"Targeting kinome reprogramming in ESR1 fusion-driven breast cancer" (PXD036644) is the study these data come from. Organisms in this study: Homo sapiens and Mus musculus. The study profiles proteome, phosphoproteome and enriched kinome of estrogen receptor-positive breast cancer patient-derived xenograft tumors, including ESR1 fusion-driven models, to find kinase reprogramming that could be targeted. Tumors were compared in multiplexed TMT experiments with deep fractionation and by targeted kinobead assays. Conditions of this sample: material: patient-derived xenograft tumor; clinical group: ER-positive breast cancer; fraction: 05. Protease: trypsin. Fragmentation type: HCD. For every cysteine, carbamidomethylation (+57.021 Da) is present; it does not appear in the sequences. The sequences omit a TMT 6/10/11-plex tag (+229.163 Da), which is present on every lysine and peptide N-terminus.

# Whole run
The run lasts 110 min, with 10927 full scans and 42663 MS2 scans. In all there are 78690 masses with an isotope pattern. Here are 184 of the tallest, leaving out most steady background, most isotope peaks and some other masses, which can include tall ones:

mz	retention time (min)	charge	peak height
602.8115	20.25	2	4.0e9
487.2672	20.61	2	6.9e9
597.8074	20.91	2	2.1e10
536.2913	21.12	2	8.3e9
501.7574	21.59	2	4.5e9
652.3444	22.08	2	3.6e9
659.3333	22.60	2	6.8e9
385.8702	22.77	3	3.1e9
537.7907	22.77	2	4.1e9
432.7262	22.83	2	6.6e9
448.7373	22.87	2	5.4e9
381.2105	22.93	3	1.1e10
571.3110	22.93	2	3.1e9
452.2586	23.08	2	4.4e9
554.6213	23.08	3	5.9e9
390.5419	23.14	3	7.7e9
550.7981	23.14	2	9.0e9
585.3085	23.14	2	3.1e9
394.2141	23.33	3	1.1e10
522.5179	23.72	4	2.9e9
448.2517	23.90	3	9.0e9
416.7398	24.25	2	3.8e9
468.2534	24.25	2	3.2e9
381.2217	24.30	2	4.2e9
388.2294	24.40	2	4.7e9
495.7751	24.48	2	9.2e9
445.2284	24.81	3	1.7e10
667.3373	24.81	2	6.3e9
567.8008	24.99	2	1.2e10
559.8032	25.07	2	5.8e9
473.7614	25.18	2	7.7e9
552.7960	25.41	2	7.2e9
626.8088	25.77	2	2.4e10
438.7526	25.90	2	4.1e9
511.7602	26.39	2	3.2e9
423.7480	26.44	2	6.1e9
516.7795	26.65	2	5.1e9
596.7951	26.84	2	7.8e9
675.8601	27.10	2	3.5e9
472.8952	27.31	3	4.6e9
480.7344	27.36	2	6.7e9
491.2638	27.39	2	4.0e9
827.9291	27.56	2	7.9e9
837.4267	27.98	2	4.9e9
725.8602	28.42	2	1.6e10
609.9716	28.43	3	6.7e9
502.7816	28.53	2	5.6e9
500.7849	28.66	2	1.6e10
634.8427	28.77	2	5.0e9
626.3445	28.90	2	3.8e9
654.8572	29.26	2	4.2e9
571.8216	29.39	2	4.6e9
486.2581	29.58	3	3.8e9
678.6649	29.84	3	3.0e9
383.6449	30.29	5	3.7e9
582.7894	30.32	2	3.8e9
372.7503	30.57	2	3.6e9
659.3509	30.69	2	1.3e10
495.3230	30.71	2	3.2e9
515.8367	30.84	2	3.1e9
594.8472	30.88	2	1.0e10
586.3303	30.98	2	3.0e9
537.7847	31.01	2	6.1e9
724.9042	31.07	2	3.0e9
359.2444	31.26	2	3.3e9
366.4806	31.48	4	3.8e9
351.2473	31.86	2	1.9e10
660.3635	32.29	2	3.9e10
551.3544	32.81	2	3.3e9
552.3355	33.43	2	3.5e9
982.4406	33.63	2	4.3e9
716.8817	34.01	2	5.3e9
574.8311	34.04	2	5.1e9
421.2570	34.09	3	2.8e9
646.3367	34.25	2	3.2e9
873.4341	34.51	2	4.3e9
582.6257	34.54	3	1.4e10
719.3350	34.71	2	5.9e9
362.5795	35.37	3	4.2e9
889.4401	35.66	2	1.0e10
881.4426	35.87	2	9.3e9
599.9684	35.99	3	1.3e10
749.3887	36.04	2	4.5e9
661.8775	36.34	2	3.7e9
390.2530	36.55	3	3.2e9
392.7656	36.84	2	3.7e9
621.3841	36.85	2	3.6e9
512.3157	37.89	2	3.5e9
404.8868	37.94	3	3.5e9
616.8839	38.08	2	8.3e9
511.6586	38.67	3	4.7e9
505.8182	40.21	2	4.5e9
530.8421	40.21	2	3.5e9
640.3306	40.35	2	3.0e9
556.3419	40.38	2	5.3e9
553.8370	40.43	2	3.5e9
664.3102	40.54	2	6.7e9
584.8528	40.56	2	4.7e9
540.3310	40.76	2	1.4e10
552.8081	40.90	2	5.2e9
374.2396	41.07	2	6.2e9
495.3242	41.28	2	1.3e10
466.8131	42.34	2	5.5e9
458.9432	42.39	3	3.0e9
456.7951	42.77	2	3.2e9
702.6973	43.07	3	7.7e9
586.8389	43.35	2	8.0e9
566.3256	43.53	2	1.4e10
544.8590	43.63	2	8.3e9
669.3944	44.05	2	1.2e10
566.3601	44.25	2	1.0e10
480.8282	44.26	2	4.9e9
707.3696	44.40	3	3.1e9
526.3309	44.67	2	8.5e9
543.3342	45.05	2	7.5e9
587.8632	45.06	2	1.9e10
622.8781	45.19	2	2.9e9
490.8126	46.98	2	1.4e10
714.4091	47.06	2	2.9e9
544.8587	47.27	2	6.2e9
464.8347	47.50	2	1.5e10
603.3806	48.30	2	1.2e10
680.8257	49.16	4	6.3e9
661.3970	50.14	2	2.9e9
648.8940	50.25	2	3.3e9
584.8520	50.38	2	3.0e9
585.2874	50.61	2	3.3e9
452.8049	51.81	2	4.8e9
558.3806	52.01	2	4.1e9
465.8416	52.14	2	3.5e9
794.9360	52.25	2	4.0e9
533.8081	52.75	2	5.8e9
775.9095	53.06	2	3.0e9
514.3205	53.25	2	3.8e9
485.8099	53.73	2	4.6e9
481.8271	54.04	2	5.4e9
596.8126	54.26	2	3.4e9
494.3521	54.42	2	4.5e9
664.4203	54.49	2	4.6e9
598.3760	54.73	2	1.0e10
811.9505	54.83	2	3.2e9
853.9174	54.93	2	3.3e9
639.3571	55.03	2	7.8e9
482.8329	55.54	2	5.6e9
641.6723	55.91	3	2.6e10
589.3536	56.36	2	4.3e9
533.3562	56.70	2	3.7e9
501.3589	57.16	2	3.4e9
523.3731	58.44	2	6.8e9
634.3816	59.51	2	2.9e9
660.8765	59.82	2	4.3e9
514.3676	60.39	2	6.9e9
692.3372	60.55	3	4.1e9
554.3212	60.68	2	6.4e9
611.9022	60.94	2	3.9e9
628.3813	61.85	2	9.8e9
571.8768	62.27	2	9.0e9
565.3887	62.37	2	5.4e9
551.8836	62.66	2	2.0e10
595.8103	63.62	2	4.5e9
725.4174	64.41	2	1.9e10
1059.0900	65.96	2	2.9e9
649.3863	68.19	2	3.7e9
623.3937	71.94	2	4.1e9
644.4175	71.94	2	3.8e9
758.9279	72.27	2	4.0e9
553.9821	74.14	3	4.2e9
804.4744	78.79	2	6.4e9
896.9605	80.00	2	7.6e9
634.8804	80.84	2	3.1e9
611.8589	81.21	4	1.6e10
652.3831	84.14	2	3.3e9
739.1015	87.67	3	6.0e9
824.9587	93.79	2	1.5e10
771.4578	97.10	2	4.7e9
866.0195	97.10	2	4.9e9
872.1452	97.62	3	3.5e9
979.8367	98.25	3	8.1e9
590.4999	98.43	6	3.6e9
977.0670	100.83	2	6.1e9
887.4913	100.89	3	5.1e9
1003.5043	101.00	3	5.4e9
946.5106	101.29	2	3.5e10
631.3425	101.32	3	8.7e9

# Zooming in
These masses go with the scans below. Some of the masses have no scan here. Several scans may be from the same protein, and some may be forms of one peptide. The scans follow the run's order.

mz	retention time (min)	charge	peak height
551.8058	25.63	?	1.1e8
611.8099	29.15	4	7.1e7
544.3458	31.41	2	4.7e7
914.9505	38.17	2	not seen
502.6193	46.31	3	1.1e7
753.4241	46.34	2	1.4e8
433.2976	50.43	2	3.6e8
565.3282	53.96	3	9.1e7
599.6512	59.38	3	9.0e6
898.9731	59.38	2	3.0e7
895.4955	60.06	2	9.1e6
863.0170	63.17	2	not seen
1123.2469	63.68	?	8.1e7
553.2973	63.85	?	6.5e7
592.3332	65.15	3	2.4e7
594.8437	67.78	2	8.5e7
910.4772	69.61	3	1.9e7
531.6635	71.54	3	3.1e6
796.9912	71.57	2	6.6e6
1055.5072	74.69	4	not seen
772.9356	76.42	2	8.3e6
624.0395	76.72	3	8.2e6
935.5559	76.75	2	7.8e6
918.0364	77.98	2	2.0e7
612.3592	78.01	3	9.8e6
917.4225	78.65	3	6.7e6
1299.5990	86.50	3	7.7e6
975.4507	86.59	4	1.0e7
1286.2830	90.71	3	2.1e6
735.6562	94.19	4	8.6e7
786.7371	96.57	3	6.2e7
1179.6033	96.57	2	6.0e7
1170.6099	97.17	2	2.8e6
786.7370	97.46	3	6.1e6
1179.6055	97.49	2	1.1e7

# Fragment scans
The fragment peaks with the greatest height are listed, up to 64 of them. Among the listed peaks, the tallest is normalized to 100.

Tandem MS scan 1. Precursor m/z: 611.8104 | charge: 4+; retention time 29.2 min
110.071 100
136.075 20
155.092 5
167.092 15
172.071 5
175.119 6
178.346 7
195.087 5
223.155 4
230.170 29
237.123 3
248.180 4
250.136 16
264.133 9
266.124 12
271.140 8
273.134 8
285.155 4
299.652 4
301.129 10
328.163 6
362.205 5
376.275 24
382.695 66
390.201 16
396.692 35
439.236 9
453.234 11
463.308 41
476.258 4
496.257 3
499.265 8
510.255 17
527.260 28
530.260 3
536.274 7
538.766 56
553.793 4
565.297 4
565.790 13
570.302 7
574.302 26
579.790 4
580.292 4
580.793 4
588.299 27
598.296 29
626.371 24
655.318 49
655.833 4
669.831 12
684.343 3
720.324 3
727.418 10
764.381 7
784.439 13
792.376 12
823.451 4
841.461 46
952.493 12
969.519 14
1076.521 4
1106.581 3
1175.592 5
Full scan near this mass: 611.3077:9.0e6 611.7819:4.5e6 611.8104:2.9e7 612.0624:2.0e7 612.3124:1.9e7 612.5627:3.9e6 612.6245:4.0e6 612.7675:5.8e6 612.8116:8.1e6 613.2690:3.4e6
Best match: CHAGHLNGVYHQGGTYSK
How sure: 99%
Alternative assignments: none
Fragment assignments:
110.07: imm. H
136.08: imm. Y
167.09: GH-CO internal
172.07: NG internal
195.09: GH internal
223.16: y2-H2O++
230.17: intact tag
264.13: b2++
266.12: HQ internal
271.14: NGV internal
273.13: YH-CO internal
285.16: LNG internal
299.65: b3++
301.13: YH internal
328.16: b4++
362.21: a1+
376.28: y1+
390.20: b1+
396.69: b5++
453.23: b6++
463.31: y2+
476.26: y7-H2O++
499.27: a2+
510.26: b7++
527.26: b2+
538.77: b8++
553.79: y8++
570.30: a3+
579.79: b9-NH3++
580.29: b3-H2O+
588.30: b9++
598.30: b3+
626.37: y3+
655.32: b4+
669.83: b10++
727.42: y4+
764.38: a5+
784.44: y5+
792.38: b5+
823.45: y6-H2O+
841.46: y6+
952.49: y7-NH3+
969.52: y7+
1076.52: b8+
1106.58: y8+
1175.59: b9+

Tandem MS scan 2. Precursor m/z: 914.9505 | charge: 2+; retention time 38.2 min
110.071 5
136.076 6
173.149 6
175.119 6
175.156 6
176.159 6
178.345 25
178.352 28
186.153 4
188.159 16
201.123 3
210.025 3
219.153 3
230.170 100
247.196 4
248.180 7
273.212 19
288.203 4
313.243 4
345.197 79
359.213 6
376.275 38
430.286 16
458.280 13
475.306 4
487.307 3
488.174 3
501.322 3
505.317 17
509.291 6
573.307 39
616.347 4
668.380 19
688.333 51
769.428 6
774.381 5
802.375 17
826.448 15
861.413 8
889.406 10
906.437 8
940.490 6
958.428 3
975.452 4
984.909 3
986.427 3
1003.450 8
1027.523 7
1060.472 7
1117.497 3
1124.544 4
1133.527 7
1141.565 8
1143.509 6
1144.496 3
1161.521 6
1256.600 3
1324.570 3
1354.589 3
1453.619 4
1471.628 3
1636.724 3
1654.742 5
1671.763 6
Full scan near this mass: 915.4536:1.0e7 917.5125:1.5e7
Best match: DIDDNSNGTYEK
How sure: 99%
Alternative assignments: none
Fragment assignments:
136.08: imm. Y
230.17: intact tag
345.20: b1+
376.28: y1+
430.29: a2+
458.28: b2+
487.31: y2-H2O+
505.32: y2+
573.31: b3+
668.38: y3+
688.33: b4+
769.43: y4+
774.38: a5+
802.38: b5+
826.45: y5+
861.41: a6+
889.41: b6+
906.44: p-NH3++
940.49: y6+
975.45: a7+
986.43: b7-NH3+
1003.45: b7+
1027.52: y7+
1060.47: b8+
1124.54: y8-NH3+
1133.53: a9+
1141.57: y8+
1143.51: b9-H2O+
1144.50: b9-NH3+
1161.52: b9+
1256.60: y9+
1324.57: b10+
1354.59: y10-NH3+
1453.62: b11+

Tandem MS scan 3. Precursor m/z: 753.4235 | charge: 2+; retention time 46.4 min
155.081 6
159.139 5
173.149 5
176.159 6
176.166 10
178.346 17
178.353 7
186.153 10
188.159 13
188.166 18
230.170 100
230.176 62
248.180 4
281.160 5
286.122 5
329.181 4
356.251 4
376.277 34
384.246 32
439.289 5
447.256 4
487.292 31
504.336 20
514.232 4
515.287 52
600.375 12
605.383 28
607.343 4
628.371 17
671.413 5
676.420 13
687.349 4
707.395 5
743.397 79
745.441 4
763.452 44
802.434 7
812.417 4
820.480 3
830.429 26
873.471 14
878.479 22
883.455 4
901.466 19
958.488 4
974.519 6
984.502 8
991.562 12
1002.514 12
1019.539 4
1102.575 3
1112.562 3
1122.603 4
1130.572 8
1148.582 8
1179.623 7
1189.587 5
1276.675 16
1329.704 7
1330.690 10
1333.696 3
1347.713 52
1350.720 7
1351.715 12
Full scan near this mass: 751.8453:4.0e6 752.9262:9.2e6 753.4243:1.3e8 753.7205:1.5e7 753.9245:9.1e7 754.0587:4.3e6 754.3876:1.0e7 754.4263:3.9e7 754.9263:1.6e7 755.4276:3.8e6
Best match: PGMIDSATQK
How sure: 99%
Alternative assignments: none
Fragment assignments:
230.17: intact tag
356.25: a2+
376.28: y1+
384.25: b2+
487.29: a3+
504.34: y2+
515.29: b3+
600.38: a4+
605.38: y3+
628.37: b4+
676.42: y4+
743.40: b5+
745.44: y5-H2O+
763.45: y5+
802.43: a6+
812.42: b6-H2O+
830.43: b6+
873.47: a7+
878.48: y6+
883.46: b7-H2O+
901.47: b7+
974.52: a8+
984.50: b8-H2O+
991.56: y7+
1002.51: b8+
1102.58: a9+
1112.56: b9-H2O+
1122.60: y8+
1130.57: b9+
1179.62: y9+

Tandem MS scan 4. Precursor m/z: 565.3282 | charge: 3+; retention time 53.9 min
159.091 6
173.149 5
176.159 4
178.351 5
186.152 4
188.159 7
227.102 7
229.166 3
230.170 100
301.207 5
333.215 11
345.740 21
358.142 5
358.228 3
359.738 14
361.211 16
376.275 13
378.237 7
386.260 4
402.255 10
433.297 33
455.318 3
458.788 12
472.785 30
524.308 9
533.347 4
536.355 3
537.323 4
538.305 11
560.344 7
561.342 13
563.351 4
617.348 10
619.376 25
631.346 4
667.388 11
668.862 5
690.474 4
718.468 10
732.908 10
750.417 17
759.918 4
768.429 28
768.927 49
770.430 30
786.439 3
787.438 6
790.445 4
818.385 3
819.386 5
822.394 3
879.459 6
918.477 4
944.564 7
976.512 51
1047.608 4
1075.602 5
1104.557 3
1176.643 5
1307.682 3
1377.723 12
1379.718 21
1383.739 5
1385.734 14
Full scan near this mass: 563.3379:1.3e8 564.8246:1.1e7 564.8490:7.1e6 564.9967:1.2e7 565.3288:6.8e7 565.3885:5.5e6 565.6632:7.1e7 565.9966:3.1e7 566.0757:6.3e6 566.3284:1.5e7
Best match: MKPEMWGK
How sure: 99%
Alternative assignments: none
Fragment assignments:
159.09: imm. W
230.17: intact tag
333.22: a1+
358.14: PEM internal
359.74: b2++
361.21: b1+
376.28: y1+
433.30: y2+
472.79: b4++
538.31: b5++
619.38: y3+
631.35: b6++
667.39: y7++
690.47: a2+
718.47: b2+
750.42: y4+
879.46: y5+
944.56: b4+
976.51: y6+
1047.61: a5+
1075.60: b5+

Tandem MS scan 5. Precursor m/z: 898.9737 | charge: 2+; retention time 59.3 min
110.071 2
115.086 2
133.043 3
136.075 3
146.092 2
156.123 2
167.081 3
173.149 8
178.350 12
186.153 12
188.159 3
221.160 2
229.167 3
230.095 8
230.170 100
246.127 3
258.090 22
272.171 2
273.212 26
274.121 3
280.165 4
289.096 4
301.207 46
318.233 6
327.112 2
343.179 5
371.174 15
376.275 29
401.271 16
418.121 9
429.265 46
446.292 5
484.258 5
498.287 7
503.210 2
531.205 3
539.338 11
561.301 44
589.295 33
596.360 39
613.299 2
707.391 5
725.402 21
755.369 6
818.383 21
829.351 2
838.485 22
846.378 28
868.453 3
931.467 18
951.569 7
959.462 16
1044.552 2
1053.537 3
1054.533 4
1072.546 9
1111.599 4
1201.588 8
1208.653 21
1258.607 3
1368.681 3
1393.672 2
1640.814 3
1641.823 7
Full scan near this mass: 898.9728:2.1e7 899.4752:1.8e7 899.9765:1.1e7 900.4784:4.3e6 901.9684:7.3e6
Best match: AQCPCILEGYK
How sure: 99%
Alternative assignments: none
Fragment assignments:
133.04: imm. C(cam)
136.08: imm. Y
230.10: CP-CO internal
230.17: intact tag
246.13: CI-CO internal
258.09: CP internal
273.21: a1+
274.12: CI internal
289.10: QC internal
301.21: b1+
371.17: PCI internal
376.28: y1+
401.27: a2+
418.12: CPC internal
429.27: b2+
484.26: PCIL internal
531.21: CPCI internal
539.34: y2+
561.30: a3+
589.30: b3+
596.36: y3+
613.30: PCILE internal
707.39: y4-H2O+
725.40: y4+
818.38: a5+
829.35: b5-NH3+
838.49: y5+
846.38: b5+
931.47: a6+
951.57: y6+
959.46: b6+
1044.55: a7+
1054.53: b7-H2O+
1072.55: b7+
1111.60: y7+
1201.59: b8+
1208.65: y8+
1258.61: b9+
1368.68: y9+

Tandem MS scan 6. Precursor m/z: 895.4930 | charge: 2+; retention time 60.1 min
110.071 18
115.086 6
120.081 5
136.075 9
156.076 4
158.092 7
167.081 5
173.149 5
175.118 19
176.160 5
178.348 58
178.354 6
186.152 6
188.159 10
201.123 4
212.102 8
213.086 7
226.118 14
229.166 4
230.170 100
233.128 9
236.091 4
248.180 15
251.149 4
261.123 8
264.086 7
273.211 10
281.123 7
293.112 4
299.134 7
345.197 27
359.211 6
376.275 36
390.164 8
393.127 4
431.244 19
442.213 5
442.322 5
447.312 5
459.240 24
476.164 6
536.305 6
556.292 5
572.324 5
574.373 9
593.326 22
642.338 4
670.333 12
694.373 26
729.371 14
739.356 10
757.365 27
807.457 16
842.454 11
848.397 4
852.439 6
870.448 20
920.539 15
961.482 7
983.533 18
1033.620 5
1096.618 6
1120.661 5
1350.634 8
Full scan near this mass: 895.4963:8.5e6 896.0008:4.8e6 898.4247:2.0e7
Best match: DNPNSILLTGCK
How sure: 99%
Alternative assignments: none
Fragment assignments:
230.17: intact tag
281.12: PNS-H2O internal
299.13: PNS internal
345.20: b1+
376.28: y1+
431.24: a2+
442.21: b2-NH3+
459.24: b2+
536.31: y2+
556.29: b3+
593.33: y3+
642.34: a4+
670.33: b4+
694.37: y4+
729.37: a5+
739.36: b5-H2O+
757.37: b5+
807.46: y5+
842.45: a6+
852.44: b6-H2O+
870.45: b6+
920.54: y6+
983.53: b7+
1033.62: y7+
1096.62: b8+
1120.66: y8+

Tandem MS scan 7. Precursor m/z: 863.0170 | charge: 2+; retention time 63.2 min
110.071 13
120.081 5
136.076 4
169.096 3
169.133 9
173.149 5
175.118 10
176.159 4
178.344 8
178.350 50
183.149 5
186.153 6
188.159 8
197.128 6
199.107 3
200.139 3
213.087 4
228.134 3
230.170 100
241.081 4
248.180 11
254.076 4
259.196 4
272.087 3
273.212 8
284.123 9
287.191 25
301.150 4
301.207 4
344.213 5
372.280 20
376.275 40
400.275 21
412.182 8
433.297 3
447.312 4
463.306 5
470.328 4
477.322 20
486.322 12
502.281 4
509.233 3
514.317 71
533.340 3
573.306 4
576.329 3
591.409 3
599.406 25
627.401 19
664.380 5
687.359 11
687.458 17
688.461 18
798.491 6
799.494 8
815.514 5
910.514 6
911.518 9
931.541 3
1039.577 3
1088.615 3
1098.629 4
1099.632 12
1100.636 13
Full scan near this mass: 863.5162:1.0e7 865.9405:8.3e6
Best match: GINIPADQPITK
How sure: 99%
Alternative assignments: none
Fragment assignments:
230.17: intact tag
259.20: a1+
284.12: PAD internal
287.19: b1+
372.28: a2+
376.28: y1+
400.28: b2+
412.18: PADQ internal
477.32: y2+
486.32: a3+
509.23: PADQP internal
514.32: b3+
599.41: a4+
627.40: b4+
687.46: y4+
798.49: y5-NH3+
815.51: y5+
910.51: b7+
1098.63: y8+

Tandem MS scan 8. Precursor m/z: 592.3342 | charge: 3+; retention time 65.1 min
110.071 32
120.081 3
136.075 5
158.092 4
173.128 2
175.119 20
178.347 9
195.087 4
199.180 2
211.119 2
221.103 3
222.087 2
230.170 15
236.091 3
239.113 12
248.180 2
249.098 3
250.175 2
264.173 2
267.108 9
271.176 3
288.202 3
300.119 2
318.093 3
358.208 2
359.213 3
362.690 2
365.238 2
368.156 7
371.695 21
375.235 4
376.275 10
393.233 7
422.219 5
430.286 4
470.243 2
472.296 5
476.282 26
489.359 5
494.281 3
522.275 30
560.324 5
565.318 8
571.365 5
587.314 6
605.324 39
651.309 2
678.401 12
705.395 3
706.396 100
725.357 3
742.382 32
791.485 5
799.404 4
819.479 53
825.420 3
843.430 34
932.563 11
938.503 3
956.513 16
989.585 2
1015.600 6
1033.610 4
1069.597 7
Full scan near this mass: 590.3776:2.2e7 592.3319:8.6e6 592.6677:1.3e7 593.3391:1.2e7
Best match: YEALLLTHETSIR
How sure: 99%
Alternative assignments: none
Fragment assignments:
110.07: imm. H
136.08: imm. Y
158.09: y1-NH3+
175.12: y1+
211.12: TH-CO internal
221.10: TH-H2O internal
230.17: intact tag
239.11: TH internal
249.10: HE-H2O internal
267.11: HE internal
271.18: y2-NH3+
288.20: y2+
358.21: y3-NH3+
362.69: y6-H2O++
365.24: a1+
368.16: THE internal
371.70: y6++
375.24: y3+
393.23: b1+
422.22: y7++
470.24: y8-NH3++
476.28: y4+
494.28: a2+
522.28: b2+
565.32: a3+
587.31: y5-H2O+
605.32: y5+
678.40: a4+
706.40: b4+
725.36: y6-NH3+
742.38: y6+
791.49: a5+
819.48: b5+
825.42: y7-H2O+
843.43: y7+
932.56: b6+
938.50: y8-H2O+
956.51: y8+
1015.60: b7-H2O+
1033.61: b7+
1069.60: y9+

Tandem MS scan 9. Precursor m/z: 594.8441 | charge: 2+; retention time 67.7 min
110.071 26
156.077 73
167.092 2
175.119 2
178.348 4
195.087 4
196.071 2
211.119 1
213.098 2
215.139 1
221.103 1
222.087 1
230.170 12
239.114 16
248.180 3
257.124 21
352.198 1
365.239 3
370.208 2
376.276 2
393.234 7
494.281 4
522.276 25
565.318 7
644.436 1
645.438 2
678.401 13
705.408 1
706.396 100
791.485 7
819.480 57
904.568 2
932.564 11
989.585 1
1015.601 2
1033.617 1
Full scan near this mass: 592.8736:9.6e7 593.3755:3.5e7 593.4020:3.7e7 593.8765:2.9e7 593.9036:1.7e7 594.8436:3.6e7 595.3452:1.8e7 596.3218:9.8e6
Against scan 8, the neutral mass is about 586.31 Da lighter. The peaks in common include scan 8's b1+, b2+, b4+, b5+, b6+ and b7+. Shifted by that mass: scan 8's y6+ to 156.08 (y1+ here), y7+ to 257.12 (y2+ here), y8+ to 370.21 (y3+ here).
Best match: YEALLLTH
How sure: 99%
Alternative assignments: none
Fragment assignments:
110.07: imm. H
156.08: y1+
215.14: LT internal
230.17: intact tag
239.11: y2-H2O+
257.12: y2+
352.20: y3-H2O+
365.24: a1+
370.21: y3+
393.23: b1+
494.28: a2+
522.28: b2+
565.32: a3+
678.40: a4+
706.40: b4+
791.49: a5+
819.48: b5+
904.57: a6+
932.56: b6+
1015.60: b7-H2O+
1033.62: b7+

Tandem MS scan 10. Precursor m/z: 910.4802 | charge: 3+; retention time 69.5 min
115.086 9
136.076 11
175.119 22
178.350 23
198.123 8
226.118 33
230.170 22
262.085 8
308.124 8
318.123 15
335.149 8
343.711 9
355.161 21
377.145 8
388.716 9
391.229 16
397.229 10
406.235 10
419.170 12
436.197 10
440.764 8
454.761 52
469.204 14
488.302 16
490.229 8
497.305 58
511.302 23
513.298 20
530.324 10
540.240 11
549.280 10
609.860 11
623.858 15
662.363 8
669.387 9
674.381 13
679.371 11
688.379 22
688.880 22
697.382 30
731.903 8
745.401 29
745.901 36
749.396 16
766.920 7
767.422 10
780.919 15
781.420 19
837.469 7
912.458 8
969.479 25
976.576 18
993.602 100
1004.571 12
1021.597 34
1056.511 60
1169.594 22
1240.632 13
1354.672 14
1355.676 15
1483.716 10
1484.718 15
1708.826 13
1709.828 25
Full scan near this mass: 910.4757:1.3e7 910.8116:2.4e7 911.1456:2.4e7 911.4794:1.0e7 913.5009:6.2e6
Best match: SGRPSPPIPQENAISGYSLLTCR
How sure: 99%
Alternative assignments: none
Fragment assignments:
136.08: imm. Y
175.12: y1+
198.12: PQ-CO internal
226.12: PQ internal
230.17: intact tag
262.09: TC internal
308.12: SGY internal
318.12: y2-NH3+
335.15: y2+
355.16: PQE internal
397.23: b6-H2O++
406.24: b6++
419.17: y3-NH3+
436.20: y3+
454.76: b7++
469.20: PQEN internal
511.30: b8++
513.30: b3-NH3+
530.32: b3+
540.24: PQENA internal
549.28: y4+
623.86: b10++
662.36: y5+
679.37: b11-H2O++
688.38: b11++
688.88: b11++ 13C
697.38: b5-NH3+
745.40: b12++
745.90: b12++ 13C
749.40: y6+
780.92: b13++
781.42: b13++ 13C
837.47: b14++
912.46: y7+
969.48: y8+
993.60: a8+
1004.57: b8-NH3+
1021.60: b8+
1056.51: y9+
1169.59: y10+
1240.63: y11+
1354.67: y12+
1355.68: y12+ 13C
1483.72: y13+
1484.72: y13+ 13C
1708.83: y15+
1709.83: y15+ 13C

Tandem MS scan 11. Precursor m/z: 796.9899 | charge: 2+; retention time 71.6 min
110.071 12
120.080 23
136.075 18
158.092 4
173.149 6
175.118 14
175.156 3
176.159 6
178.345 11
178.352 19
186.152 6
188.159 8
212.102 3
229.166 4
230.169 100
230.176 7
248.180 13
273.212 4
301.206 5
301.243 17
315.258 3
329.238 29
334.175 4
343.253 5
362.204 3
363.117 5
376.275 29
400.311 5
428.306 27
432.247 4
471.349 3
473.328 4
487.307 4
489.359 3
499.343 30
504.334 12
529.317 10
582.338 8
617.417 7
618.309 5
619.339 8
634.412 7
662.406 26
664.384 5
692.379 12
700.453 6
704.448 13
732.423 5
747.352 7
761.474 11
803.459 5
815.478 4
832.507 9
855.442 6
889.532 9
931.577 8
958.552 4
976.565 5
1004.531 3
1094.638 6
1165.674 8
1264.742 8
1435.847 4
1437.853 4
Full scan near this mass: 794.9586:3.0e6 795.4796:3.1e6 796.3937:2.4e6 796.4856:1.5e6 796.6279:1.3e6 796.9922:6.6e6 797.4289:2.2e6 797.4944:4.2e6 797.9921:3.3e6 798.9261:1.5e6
Best match: VVAYVQSLQK
How sure: 99%
Alternative assignments: none
Fragment assignments:
136.08: imm. Y
230.17: intact tag
301.24: a1+
329.24: b1+
334.18: VAY internal
376.28: y1+
400.31: a2+
428.31: b2+
471.35: a3+
487.31: y2-NH3+
499.34: b3+
504.33: y2+
617.42: y3+
634.41: a4+
662.41: b4+
704.45: y4+
761.47: b5+
815.48: y5-NH3+
832.51: y5+
889.53: b6+
931.58: y6+
958.55: b7-H2O+
976.57: b7+
1094.64: y7+
1165.67: y8+
1264.74: y9+

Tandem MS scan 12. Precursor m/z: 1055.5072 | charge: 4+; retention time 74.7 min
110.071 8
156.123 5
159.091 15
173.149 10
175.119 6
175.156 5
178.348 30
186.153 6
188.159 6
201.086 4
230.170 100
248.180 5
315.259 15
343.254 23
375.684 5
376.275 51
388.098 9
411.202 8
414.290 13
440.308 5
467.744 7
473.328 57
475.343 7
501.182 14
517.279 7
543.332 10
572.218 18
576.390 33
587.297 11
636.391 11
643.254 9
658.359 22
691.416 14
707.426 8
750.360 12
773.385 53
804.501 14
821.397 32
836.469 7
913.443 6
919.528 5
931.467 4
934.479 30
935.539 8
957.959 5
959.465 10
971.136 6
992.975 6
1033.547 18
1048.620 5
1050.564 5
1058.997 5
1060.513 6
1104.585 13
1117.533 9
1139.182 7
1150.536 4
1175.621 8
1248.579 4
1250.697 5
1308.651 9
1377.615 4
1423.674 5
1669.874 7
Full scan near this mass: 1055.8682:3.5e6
Best match: LAEDDWTGMESEEEN[Deamidated]KKDDEEMDIDTVK
How sure: 75%
Alternative assignments: LAEDDWTGMESEEENKKDDEEMDIDTVK picked at isotope +1 (confidence 15%)
Fragment assignments, assuming the first:
159.09: imm. W
201.09: AE internal
230.17: intact tag
315.26: a1+
343.25: b1+
376.28: y1+
414.29: b2+
475.34: y2+
517.28: y7-NH3++
543.33: b3+
576.39: y3+
658.36: b4+
691.42: y4+
773.39: b5+
804.50: y5+
919.53: y6+
931.47: a6+
959.47: b6+
971.14: b19+++
1033.55: y7-NH3+
1050.56: y7+
1060.51: b7+
1117.53: b8+
1139.18: b23+++
1175.62: y14-H2O++
1248.58: b9+
1308.65: y9+
1377.62: b10+
1423.67: y10+

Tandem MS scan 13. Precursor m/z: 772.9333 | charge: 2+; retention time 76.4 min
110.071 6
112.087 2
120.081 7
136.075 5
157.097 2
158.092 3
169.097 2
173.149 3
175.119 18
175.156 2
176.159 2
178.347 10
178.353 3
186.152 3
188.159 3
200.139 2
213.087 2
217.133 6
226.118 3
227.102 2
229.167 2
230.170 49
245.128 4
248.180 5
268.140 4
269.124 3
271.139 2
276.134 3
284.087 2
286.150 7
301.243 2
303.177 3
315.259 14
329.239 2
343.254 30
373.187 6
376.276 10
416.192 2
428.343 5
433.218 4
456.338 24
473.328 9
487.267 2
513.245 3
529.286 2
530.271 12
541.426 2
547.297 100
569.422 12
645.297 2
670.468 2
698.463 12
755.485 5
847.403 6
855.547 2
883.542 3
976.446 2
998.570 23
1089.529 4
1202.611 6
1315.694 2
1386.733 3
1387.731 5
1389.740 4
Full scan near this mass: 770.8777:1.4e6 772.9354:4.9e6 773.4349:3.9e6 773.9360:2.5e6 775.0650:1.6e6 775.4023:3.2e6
Best match: LILEGQDPFQR
How sure: 99%
Alternative assignments: none
Fragment assignments:
112.09: imm. R-NH3
120.08: imm. F
158.09: y1-NH3+
175.12: y1+
213.09: DP internal
217.13: PF-CO internal
230.17: intact tag
245.13: PF internal
276.13: FQ internal
286.15: y2-NH3+
303.18: y2+
315.26: a1+
343.25: b1+
373.19: PFQ internal
428.34: a2+
433.22: y3-NH3+
456.34: b2+
529.29: y4-H2O+
530.27: y4-NH3+
541.43: a3+
547.30: y4+
569.42: b3+
645.30: y5-NH3+
670.47: a4+
698.46: b4+
755.49: b5+
847.40: y7+
855.55: a6+
883.54: b6+
976.45: y8+
998.57: b7+
1089.53: y9+
1202.61: y10+

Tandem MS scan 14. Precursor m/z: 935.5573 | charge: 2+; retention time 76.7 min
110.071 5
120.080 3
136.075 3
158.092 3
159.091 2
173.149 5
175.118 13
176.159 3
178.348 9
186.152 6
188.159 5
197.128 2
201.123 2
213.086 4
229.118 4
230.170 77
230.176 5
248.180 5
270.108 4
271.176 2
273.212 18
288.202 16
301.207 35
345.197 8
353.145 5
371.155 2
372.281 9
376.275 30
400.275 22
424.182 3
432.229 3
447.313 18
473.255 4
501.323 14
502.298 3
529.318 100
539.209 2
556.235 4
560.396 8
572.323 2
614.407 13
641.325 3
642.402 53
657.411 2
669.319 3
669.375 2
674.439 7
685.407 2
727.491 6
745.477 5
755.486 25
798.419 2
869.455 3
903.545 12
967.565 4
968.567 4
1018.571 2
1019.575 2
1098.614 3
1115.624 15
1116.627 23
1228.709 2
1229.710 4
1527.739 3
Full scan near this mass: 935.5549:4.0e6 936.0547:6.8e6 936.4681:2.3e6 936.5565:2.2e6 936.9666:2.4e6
Best match: AVELLPDGTANLAK
How sure: 99%
Alternative assignments: none
Fragment assignments:
201.12: VE-CO internal
213.09: PD internal
229.12: VE internal
230.17: intact tag
270.11: PDG internal
273.21: a1+
301.21: b1+
371.16: PDGT internal
372.28: a2+
376.28: y1+
400.28: b2+
447.31: y2+
501.32: a3+
529.32: b3+
556.24: PDGTAN internal
560.40: y3+
614.41: a4+
642.40: b4+
657.41: y4-NH3+
674.44: y4+
727.49: a5+
745.48: y5+
755.49: b5+
903.55: y7+
967.57: b7+
968.57: b7+ 13C
1018.57: y8+
1019.58: y8+ 13C
1115.62: y9+
1228.71: y10+

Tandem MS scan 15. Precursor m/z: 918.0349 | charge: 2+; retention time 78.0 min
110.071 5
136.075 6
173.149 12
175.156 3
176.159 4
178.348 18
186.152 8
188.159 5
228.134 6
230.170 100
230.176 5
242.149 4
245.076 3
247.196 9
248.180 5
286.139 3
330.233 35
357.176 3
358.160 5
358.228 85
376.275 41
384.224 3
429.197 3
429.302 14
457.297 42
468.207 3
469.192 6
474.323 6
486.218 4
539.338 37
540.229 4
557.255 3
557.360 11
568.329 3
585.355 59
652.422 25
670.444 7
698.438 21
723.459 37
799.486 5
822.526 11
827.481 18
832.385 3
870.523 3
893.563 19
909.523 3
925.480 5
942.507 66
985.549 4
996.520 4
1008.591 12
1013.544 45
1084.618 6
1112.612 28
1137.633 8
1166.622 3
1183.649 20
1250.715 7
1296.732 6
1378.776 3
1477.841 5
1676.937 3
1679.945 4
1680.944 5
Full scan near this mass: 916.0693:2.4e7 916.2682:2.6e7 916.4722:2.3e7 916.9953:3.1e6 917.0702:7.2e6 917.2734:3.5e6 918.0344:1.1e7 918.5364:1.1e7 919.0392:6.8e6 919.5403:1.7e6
Best match: QVQLEDAVALYK
How sure: 99%
Alternative assignments: none
Fragment assignments:
136.08: imm. Y
228.13: VQ internal
230.17: intact tag
242.15: QL internal
245.08: ED internal
286.14: DAV internal
330.23: a1+
357.18: DAVA internal
358.16: LED internal
358.23: b1+
376.28: y1+
429.20: LEDA internal
429.30: a2+
457.30: b2+
486.22: QLED internal
539.34: y2+
557.36: a3+
568.33: b3-NH3+
585.36: b3+
652.42: y3+
670.44: a4+
698.44: b4+
723.46: y4+
799.49: a5+
822.53: y5+
827.48: b5+
893.56: y6+
909.52: p-NH3++
925.48: b6-NH3+
942.51: b6+
985.55: a7+
996.52: b7-NH3+
1008.59: y7+
1013.54: b7+
1084.62: a8+
1112.61: b8+
1137.63: y8+
1166.62: b9-NH3+
1183.65: b9+
1250.72: y9+
1296.73: b10+
1378.78: y10+
1477.84: y11+

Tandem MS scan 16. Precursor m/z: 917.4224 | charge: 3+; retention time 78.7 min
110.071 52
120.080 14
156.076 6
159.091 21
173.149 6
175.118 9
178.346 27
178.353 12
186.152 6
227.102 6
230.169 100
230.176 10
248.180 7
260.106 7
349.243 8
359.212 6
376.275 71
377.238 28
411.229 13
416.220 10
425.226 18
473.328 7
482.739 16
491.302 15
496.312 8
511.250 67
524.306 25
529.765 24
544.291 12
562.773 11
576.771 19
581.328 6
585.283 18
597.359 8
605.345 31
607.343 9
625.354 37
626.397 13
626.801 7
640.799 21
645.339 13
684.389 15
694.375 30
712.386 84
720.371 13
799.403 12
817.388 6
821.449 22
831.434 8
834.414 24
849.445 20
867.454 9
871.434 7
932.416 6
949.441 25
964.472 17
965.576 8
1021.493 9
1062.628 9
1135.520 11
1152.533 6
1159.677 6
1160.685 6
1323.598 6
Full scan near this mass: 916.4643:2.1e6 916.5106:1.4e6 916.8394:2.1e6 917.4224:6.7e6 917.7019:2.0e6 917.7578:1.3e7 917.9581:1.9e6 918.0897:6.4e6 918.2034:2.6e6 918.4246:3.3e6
Best match: FFTSHN[Deamidated]GMQFSTWDNDNDK
How sure: 99%
Alternative assignments: none
Fragment assignments:
110.07: imm. H
120.08: imm. F
159.09: imm. W
230.17: intact tag
260.11: MQ internal
349.24: a1+
376.28: y1+
377.24: b1+
416.22: b5-H2O++
425.23: b5++
482.74: b6++
491.30: y2+
496.31: a2+
511.25: b7++
524.31: b2+
576.77: b8++
597.36: a3+
605.35: y3+
607.34: b3-H2O+
625.35: b3+
640.80: b9++
684.39: a4+
694.38: b4-H2O+
712.39: b4+
720.37: y4+
817.39: y5-NH3+
821.45: a5+
831.43: b5-H2O+
834.41: y5+
849.45: b5+
932.42: y6-NH3+
949.44: y6+
964.47: b6+
1021.49: b7+
1135.52: y7+
1152.53: b8+
1323.60: y9+

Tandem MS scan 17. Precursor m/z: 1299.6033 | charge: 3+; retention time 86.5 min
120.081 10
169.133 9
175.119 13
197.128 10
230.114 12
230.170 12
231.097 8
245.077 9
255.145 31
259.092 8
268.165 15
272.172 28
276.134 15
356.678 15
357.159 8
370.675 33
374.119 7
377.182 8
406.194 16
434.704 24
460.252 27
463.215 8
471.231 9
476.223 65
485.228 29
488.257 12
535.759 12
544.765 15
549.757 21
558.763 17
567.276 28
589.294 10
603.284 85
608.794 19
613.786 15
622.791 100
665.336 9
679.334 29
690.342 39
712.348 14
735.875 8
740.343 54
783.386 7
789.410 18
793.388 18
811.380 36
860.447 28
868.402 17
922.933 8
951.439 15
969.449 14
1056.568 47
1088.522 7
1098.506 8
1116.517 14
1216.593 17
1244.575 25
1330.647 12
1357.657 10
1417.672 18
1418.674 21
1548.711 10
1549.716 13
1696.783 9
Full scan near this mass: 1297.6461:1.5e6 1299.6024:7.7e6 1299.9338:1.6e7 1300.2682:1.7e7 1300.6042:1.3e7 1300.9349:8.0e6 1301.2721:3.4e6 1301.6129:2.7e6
Best match: EEDHAGTFQIIDEEETQFMSNCPVAVTESTPR
How sure: 90%
Alternative assignments: none
Fragment assignments:
120.08: imm. F
169.13: PV-CO internal
175.12: y1+
197.13: PV internal
230.11: TQ internal
230.17: intact tag
231.10: ET internal
245.08: ED internal
255.15: y2-NH3+
259.09: EE internal
268.17: PVA internal
272.17: y2+
276.13: FQ internal
357.16: CPV internal
370.68: b4++
374.12: DEE internal
377.18: TFQ internal
406.19: b5++
434.70: b6++
460.25: y4+
476.22: b7-H2O++
485.23: b7++
488.26: b2+
549.76: b8-H2O++
558.76: b8++
589.29: y5+
603.28: b3+
613.79: b9-H2O++
622.79: b9++
679.33: b10++
690.34: y6+
712.35: a4+
735.88: b11++
740.34: b4+
783.39: a5+
789.41: y7+
793.39: b12++
811.38: b5+
860.45: y8+
868.40: b6+
951.44: b7-H2O+
969.45: b7+
1056.57: y10+
1088.52: a8+
1098.51: b8-H2O+
1116.52: b8+
1216.59: y11+
1244.58: b9+
1330.65: y12+
1357.66: b10+
1417.67: y13+
1418.67: y13+ 13C
1548.71: y14+
1549.72: y14+ 13C

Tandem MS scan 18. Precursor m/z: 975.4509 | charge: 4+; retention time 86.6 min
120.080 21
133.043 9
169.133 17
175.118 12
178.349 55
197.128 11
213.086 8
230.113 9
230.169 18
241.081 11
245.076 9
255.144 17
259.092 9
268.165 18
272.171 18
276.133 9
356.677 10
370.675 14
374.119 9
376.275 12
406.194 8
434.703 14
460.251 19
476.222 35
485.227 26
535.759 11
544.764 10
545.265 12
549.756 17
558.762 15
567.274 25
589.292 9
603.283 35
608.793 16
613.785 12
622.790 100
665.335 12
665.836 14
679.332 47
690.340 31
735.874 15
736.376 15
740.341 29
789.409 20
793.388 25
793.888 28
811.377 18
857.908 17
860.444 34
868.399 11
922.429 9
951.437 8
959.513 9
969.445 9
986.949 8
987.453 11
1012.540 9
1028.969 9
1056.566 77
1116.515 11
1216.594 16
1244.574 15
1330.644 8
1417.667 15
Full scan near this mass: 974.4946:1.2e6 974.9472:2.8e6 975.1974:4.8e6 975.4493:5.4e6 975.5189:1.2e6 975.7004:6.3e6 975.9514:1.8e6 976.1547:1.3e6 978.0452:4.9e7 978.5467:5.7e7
Best match: EEDHAGTFQIIDEEETQFMSNCPVAVTESTPR picked at isotope +2
How sure: 98%
Alternative assignments: none
Fragment assignments:
120.08: imm. F
133.04: imm. C(cam)
169.13: PV-CO internal
175.12: y1+
197.13: PV internal
230.11: TQ internal
230.17: intact tag
241.08: EE-H2O internal
245.08: ED internal
255.14: y2-NH3+
259.09: EE internal
268.17: PVA internal
272.17: y2+
276.13: FQ internal
370.68: b4++
374.12: DEE internal
406.19: b5++
434.70: b6++
460.25: y4+
476.22: b7-H2O++
485.23: b7++
549.76: b8-H2O++
558.76: b8++
589.29: y5+
603.28: b3+
613.79: b9-H2O++
622.79: b9++
679.33: b10++
690.34: y6+
735.87: b11++
736.38: b11++ 13C
740.34: b4+
789.41: y7+
793.39: b12++
793.89: b12++ 13C
811.38: b5+
857.91: b13++
860.44: y8+
868.40: b6+
922.43: b14++
951.44: b7-H2O+
959.51: y9+
969.45: b7+
986.95: b15++
987.45: b15++ 13C
1028.97: b16-NH3++
1056.57: y10+
1116.52: b8+
1216.59: y11+
1244.57: b9+
1330.64: y12+
1417.67: y13+

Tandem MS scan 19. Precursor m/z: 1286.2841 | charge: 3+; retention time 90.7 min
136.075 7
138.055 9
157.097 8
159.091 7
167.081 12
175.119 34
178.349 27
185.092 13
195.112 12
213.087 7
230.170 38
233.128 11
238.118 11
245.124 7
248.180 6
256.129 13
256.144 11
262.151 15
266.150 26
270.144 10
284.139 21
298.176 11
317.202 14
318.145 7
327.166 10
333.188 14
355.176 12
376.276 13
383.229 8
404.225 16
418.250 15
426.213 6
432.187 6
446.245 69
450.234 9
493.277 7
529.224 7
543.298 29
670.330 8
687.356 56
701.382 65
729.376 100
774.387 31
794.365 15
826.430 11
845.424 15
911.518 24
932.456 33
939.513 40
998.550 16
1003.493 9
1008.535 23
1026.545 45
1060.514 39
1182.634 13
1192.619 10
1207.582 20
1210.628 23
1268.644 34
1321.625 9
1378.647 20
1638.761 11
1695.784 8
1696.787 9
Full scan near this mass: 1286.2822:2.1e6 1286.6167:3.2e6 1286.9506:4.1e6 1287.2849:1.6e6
Best match: SEPWPLSPSPPAPSAASDASGPYGNFGASASPWAASR
How sure: 99%
Alternative assignments: none
Fragment assignments:
136.08: imm. Y
157.10: SP-CO internal
159.09: imm. W
167.08: SP-H2O internal
175.12: y1+
185.09: SP internal
195.11: PP internal
230.17: intact tag
238.12: APS-H2O internal
245.12: y2-NH3+
256.13: APS internal
256.14: PW-CO internal
262.15: y2+
266.15: PPA internal
284.14: PW internal
298.18: PLS internal
317.20: b1+
318.15: GPY internal
327.17: APSA internal
333.19: y3+
355.18: PWA internal
404.23: y4+
418.25: a2+
426.21: PWAA internal
432.19: PYGN internal
446.25: b2+
450.23: PSPPA internal
529.22: PSAASD internal
543.30: b3+
670.33: y6-NH3+
687.36: y6+
701.38: a4+
729.38: b4+
774.39: y7+
826.43: b5+
845.42: y8+
911.52: a6+
932.46: y9+
939.51: b6+
998.55: a7+
1003.49: y10+
1008.54: b7-H2O+
1026.55: b7+
1060.51: y11+
1182.63: a9+
1192.62: b9-H2O+
1207.58: y12+
1210.63: b9+
1321.63: y13+
1378.65: y14+
1638.76: y16+
1695.78: y17+
1696.79: y17+ 13C

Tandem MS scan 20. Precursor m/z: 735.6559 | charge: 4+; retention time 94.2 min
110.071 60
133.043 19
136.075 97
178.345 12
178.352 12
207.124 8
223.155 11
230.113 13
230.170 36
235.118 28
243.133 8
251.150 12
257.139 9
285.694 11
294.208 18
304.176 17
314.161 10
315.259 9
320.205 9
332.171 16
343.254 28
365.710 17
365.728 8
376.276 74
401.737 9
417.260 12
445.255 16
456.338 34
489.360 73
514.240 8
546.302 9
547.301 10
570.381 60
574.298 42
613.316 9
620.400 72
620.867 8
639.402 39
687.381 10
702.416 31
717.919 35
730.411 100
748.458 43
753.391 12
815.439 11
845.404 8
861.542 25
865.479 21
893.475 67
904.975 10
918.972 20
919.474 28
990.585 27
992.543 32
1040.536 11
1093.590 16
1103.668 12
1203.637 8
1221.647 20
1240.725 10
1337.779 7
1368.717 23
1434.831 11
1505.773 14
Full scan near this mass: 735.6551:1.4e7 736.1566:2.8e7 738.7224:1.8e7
Best match: ILNCYVTQFHPPHIEIQMLK
How sure: 99%
Alternative assignments: none
Fragment assignments:
110.07: imm. H
133.04: imm. C(cam)
136.08: imm. Y
207.12: HP-CO internal
223.16: HI-CO internal
230.11: TQ internal
230.17: intact tag
235.12: HP internal
243.13: IE internal
251.15: HI internal
315.26: a1+
332.17: HPP internal
343.25: b1+
376.28: y1+
445.26: PPHI internal
456.34: b2+
489.36: y2+
514.24: TQFH internal
570.38: b3+
574.30: PPHIE internal
620.40: y3+
620.87: y8++
687.38: PPHIEI internal
702.42: a4+
717.92: y10++
730.41: b4+
748.46: y4+
753.39: b10++
861.54: y5+
865.48: a5+
893.48: b5+
918.97: b13++
919.47: b13++ 13C
990.59: y6+
992.54: b6+
1093.59: b7+
1103.67: y7+
1203.64: b8-H2O+
1221.65: b8+
1240.73: y8+
1337.78: y9+
1368.72: b9+
1434.83: y10+
1505.77: b10+

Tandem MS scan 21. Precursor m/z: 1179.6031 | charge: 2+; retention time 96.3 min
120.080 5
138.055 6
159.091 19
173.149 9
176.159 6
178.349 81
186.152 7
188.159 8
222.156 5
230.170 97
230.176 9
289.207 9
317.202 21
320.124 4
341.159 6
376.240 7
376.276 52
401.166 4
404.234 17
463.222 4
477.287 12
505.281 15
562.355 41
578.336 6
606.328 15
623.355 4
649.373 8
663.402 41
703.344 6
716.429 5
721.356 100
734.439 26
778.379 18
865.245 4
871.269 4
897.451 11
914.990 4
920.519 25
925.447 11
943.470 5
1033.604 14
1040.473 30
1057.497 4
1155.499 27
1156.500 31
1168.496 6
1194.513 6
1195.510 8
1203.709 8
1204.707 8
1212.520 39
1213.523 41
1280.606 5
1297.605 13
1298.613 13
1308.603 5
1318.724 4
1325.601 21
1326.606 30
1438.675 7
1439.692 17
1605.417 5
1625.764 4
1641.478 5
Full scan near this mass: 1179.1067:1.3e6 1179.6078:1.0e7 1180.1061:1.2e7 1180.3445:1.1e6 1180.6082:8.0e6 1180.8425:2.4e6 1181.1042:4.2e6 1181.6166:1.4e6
Best match: SSTTN[Deamidated]GFDDGIIWATWK
How sure: 99%
Alternative assignments: none
Fragment assignments:
120.08: imm. F
159.09: imm. W
230.17: intact tag
289.21: a1+
317.20: b1+
320.12: N[Deamidated]GF internal
376.24: a2+
376.28: y1+
401.17: DDGI internal
404.23: b2+
477.29: a3+
505.28: b3+
562.36: y2+
578.34: a4+
606.33: b4+
663.40: y3+
703.34: b5-H2O+
716.43: y4-H2O+
721.36: b5+
734.44: y4+
778.38: b6+
897.45: a7+
920.52: y5+
925.45: b7+
1033.60: y6+
1040.47: b8+
1155.50: b9+
1156.50: b9+ 13C
1194.51: b10-H2O+
1195.51: b10-H2O+ 13C
1203.71: y8+
1204.71: y8+ 13C
1212.52: b10+
1213.52: b10+ 13C
1297.61: a11+
1298.61: a11+ 13C
1318.72: y9+
1325.60: b11+
1326.61: b11+ 13C

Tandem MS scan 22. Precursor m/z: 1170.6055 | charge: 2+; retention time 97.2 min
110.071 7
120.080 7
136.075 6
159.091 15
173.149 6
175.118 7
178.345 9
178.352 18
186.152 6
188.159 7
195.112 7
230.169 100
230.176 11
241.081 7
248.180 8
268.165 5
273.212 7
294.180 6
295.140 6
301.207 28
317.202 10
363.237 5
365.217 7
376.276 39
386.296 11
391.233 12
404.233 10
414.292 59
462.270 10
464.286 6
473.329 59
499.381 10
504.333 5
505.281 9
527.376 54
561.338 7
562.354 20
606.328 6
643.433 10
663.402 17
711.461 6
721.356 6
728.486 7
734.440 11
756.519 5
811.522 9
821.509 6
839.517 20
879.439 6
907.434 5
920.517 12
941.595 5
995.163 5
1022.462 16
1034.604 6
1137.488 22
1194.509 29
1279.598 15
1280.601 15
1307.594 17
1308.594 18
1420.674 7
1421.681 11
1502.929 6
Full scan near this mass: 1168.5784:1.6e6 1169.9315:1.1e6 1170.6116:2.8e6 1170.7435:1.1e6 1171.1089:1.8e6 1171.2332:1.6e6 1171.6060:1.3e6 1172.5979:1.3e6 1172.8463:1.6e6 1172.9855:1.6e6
Best match: SSTTN[Ammonia-loss]GFDDGIIWATWK
How sure: 40%
Alternative assignments: none
Fragment assignments:
120.08: imm. F
159.09: imm. W
230.17: intact tag
317.20: b1+
376.28: y1+
404.23: b2+
505.28: b3+
562.35: y2+
606.33: b4+
663.40: y3+
734.44: y4+
879.44: a7+
907.43: b7+
920.52: y5+
1022.46: b8+
1137.49: b9+
1194.51: b10+
1279.60: a11+
1280.60: a11+ 13C
1307.59: b11+
1308.59: b11+ 13C
1420.67: b12+
1421.68: b12+ 13C

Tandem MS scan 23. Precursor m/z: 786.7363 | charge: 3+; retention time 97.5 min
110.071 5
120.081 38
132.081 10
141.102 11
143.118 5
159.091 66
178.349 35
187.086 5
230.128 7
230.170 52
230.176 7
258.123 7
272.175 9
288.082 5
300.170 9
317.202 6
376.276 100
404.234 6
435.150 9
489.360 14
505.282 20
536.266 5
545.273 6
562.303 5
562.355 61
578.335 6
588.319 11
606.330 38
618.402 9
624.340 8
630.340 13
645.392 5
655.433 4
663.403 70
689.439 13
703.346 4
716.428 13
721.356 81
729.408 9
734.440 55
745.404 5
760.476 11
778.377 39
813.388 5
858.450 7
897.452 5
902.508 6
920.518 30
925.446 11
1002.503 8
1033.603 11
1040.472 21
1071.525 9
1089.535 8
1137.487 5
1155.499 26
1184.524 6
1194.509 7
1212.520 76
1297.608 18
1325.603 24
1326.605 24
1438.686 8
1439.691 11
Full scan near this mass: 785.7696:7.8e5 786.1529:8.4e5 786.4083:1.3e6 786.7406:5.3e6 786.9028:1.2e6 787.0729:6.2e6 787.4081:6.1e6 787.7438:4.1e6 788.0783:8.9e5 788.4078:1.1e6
Same neutral mass as scan 21, in a different charge state. Shared peaks include scan 21's b10+, b11+, y1+, y2+, y3+, y4+, y5+ and y6+.
Best match: SSTTN[Deamidated]GFDDGIIWATWK
How sure: 99%
Alternative assignments: none
Fragment assignments:
120.08: imm. F
159.09: imm. W
230.13: WA-CO internal
230.17: intact tag
258.12: WA internal
272.18: IW-CO internal
288.08: DDG internal
300.17: IW internal
317.20: b1+
376.28: y1+
404.23: b2+
435.15: N[Deamidated]GFD internal
505.28: b3+
562.36: y2+
578.34: a4+
588.32: b4-H2O+
606.33: b4+
645.39: y3-H2O+
663.40: y3+
703.35: b5-H2O+
716.43: y4-H2O+
721.36: b5+
734.44: y4+
778.38: b6+
897.45: a7+
902.51: y5-H2O+
920.52: y5+
925.45: b7+
1033.60: y6+
1040.47: b8+
1137.49: b9-H2O+
1155.50: b9+
1184.52: a10+
1194.51: b10-H2O+
1212.52: b10+
1297.61: a11+
1325.60: b11+
1326.61: b11+ 13C
1438.69: b12+
1439.69: b12+ 13C

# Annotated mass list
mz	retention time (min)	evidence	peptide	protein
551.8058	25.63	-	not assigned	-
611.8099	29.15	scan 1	CHAGHLNGVYHQGGTYSK	Fgg
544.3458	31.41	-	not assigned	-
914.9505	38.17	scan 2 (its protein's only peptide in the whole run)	DIDDNSNGTYEK	KMT2C (rests on one peptide)
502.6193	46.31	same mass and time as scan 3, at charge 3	PGMIDSATQK	Fgg
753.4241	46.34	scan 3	PGMIDSATQK	Fgg
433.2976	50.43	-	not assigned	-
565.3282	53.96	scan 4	MKPEMWGK	EIF3CL (or a close relative)
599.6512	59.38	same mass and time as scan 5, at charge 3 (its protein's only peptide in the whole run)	AQCPCILEGYK	MUC6 (rests on one peptide)
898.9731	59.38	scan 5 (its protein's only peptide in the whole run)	AQCPCILEGYK	MUC6 (rests on one peptide)
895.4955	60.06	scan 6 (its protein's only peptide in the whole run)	DNPNSILLTGCK	Parp14 (rests on one peptide)
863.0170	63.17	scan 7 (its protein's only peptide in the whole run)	GINIPADQPITK	ATM (rests on one peptide)
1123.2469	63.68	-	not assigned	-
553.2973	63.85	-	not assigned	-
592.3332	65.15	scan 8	YEALLLTHETSIR	Fgg
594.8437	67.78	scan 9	YEALLLTH	Fgg
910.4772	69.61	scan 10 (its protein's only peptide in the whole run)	SGRPSPPIPQENAISGYSLLTCR	Klkb1 (rests on one peptide)
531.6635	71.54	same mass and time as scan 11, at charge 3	VVAYVQSLQK	Rabggtb
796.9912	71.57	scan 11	VVAYVQSLQK	Rabggtb
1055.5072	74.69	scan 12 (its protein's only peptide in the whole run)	LAEDDWTGMESEEEN[Deamidated]KKDDEEMDIDTVK (uncertain)	SNUPN (rests on one peptide)
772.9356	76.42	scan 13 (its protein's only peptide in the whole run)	LILEGQDPFQR	USP38 (rests on one peptide)
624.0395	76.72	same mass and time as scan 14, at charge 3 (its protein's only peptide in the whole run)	AVELLPDGTANLAK	CCDC22 (rests on one peptide)
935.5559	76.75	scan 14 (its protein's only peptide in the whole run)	AVELLPDGTANLAK	CCDC22 (rests on one peptide)
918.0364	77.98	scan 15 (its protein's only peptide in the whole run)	QVQLEDAVALYK	RAB20 (rests on one peptide)
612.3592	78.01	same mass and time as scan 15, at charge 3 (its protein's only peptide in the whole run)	QVQLEDAVALYK	RAB20 (rests on one peptide)
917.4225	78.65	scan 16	FFTSHN[Deamidated]GMQFSTWDNDNDK	Fgg
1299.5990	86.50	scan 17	EEDHAGTFQIIDEEETQFMSNCPVAVTESTPR	SPON1
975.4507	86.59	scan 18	EEDHAGTFQIIDEEETQFMSNCPVAVTESTPR picked at isotope +2	SPON1
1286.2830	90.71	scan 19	SEPWPLSPSPPAPSAASDASGPYGNFGASASPWAASR	Lemd2
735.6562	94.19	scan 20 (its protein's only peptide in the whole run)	ILNCYVTQFHPPHIEIQMLK	B2m (rests on one peptide)
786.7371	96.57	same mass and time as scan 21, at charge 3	SSTTN[Deamidated]GFDDGIIWATWK	Fgg
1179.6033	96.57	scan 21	SSTTN[Deamidated]GFDDGIIWATWK	Fgg
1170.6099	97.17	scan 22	SSTTN[Ammonia-loss]GFDDGIIWATWK (only a guess)	Fgg, if the peptide is right
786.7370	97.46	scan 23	SSTTN[Deamidated]GFDDGIIWATWK	Fgg
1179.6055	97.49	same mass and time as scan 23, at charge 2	SSTTN[Deamidated]GFDDGIIWATWK	Fgg

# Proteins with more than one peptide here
- Scans 1, 3, 8, 9, 16, 21 and 23: 6 peptides of Fibrinogen gamma chain (Fgg, Q8VCM7, Mus musculus). These scans cover residues 101-110, 121-133, 328-346 and 364-398 of its 436 residues. Scan 22 may belong here too.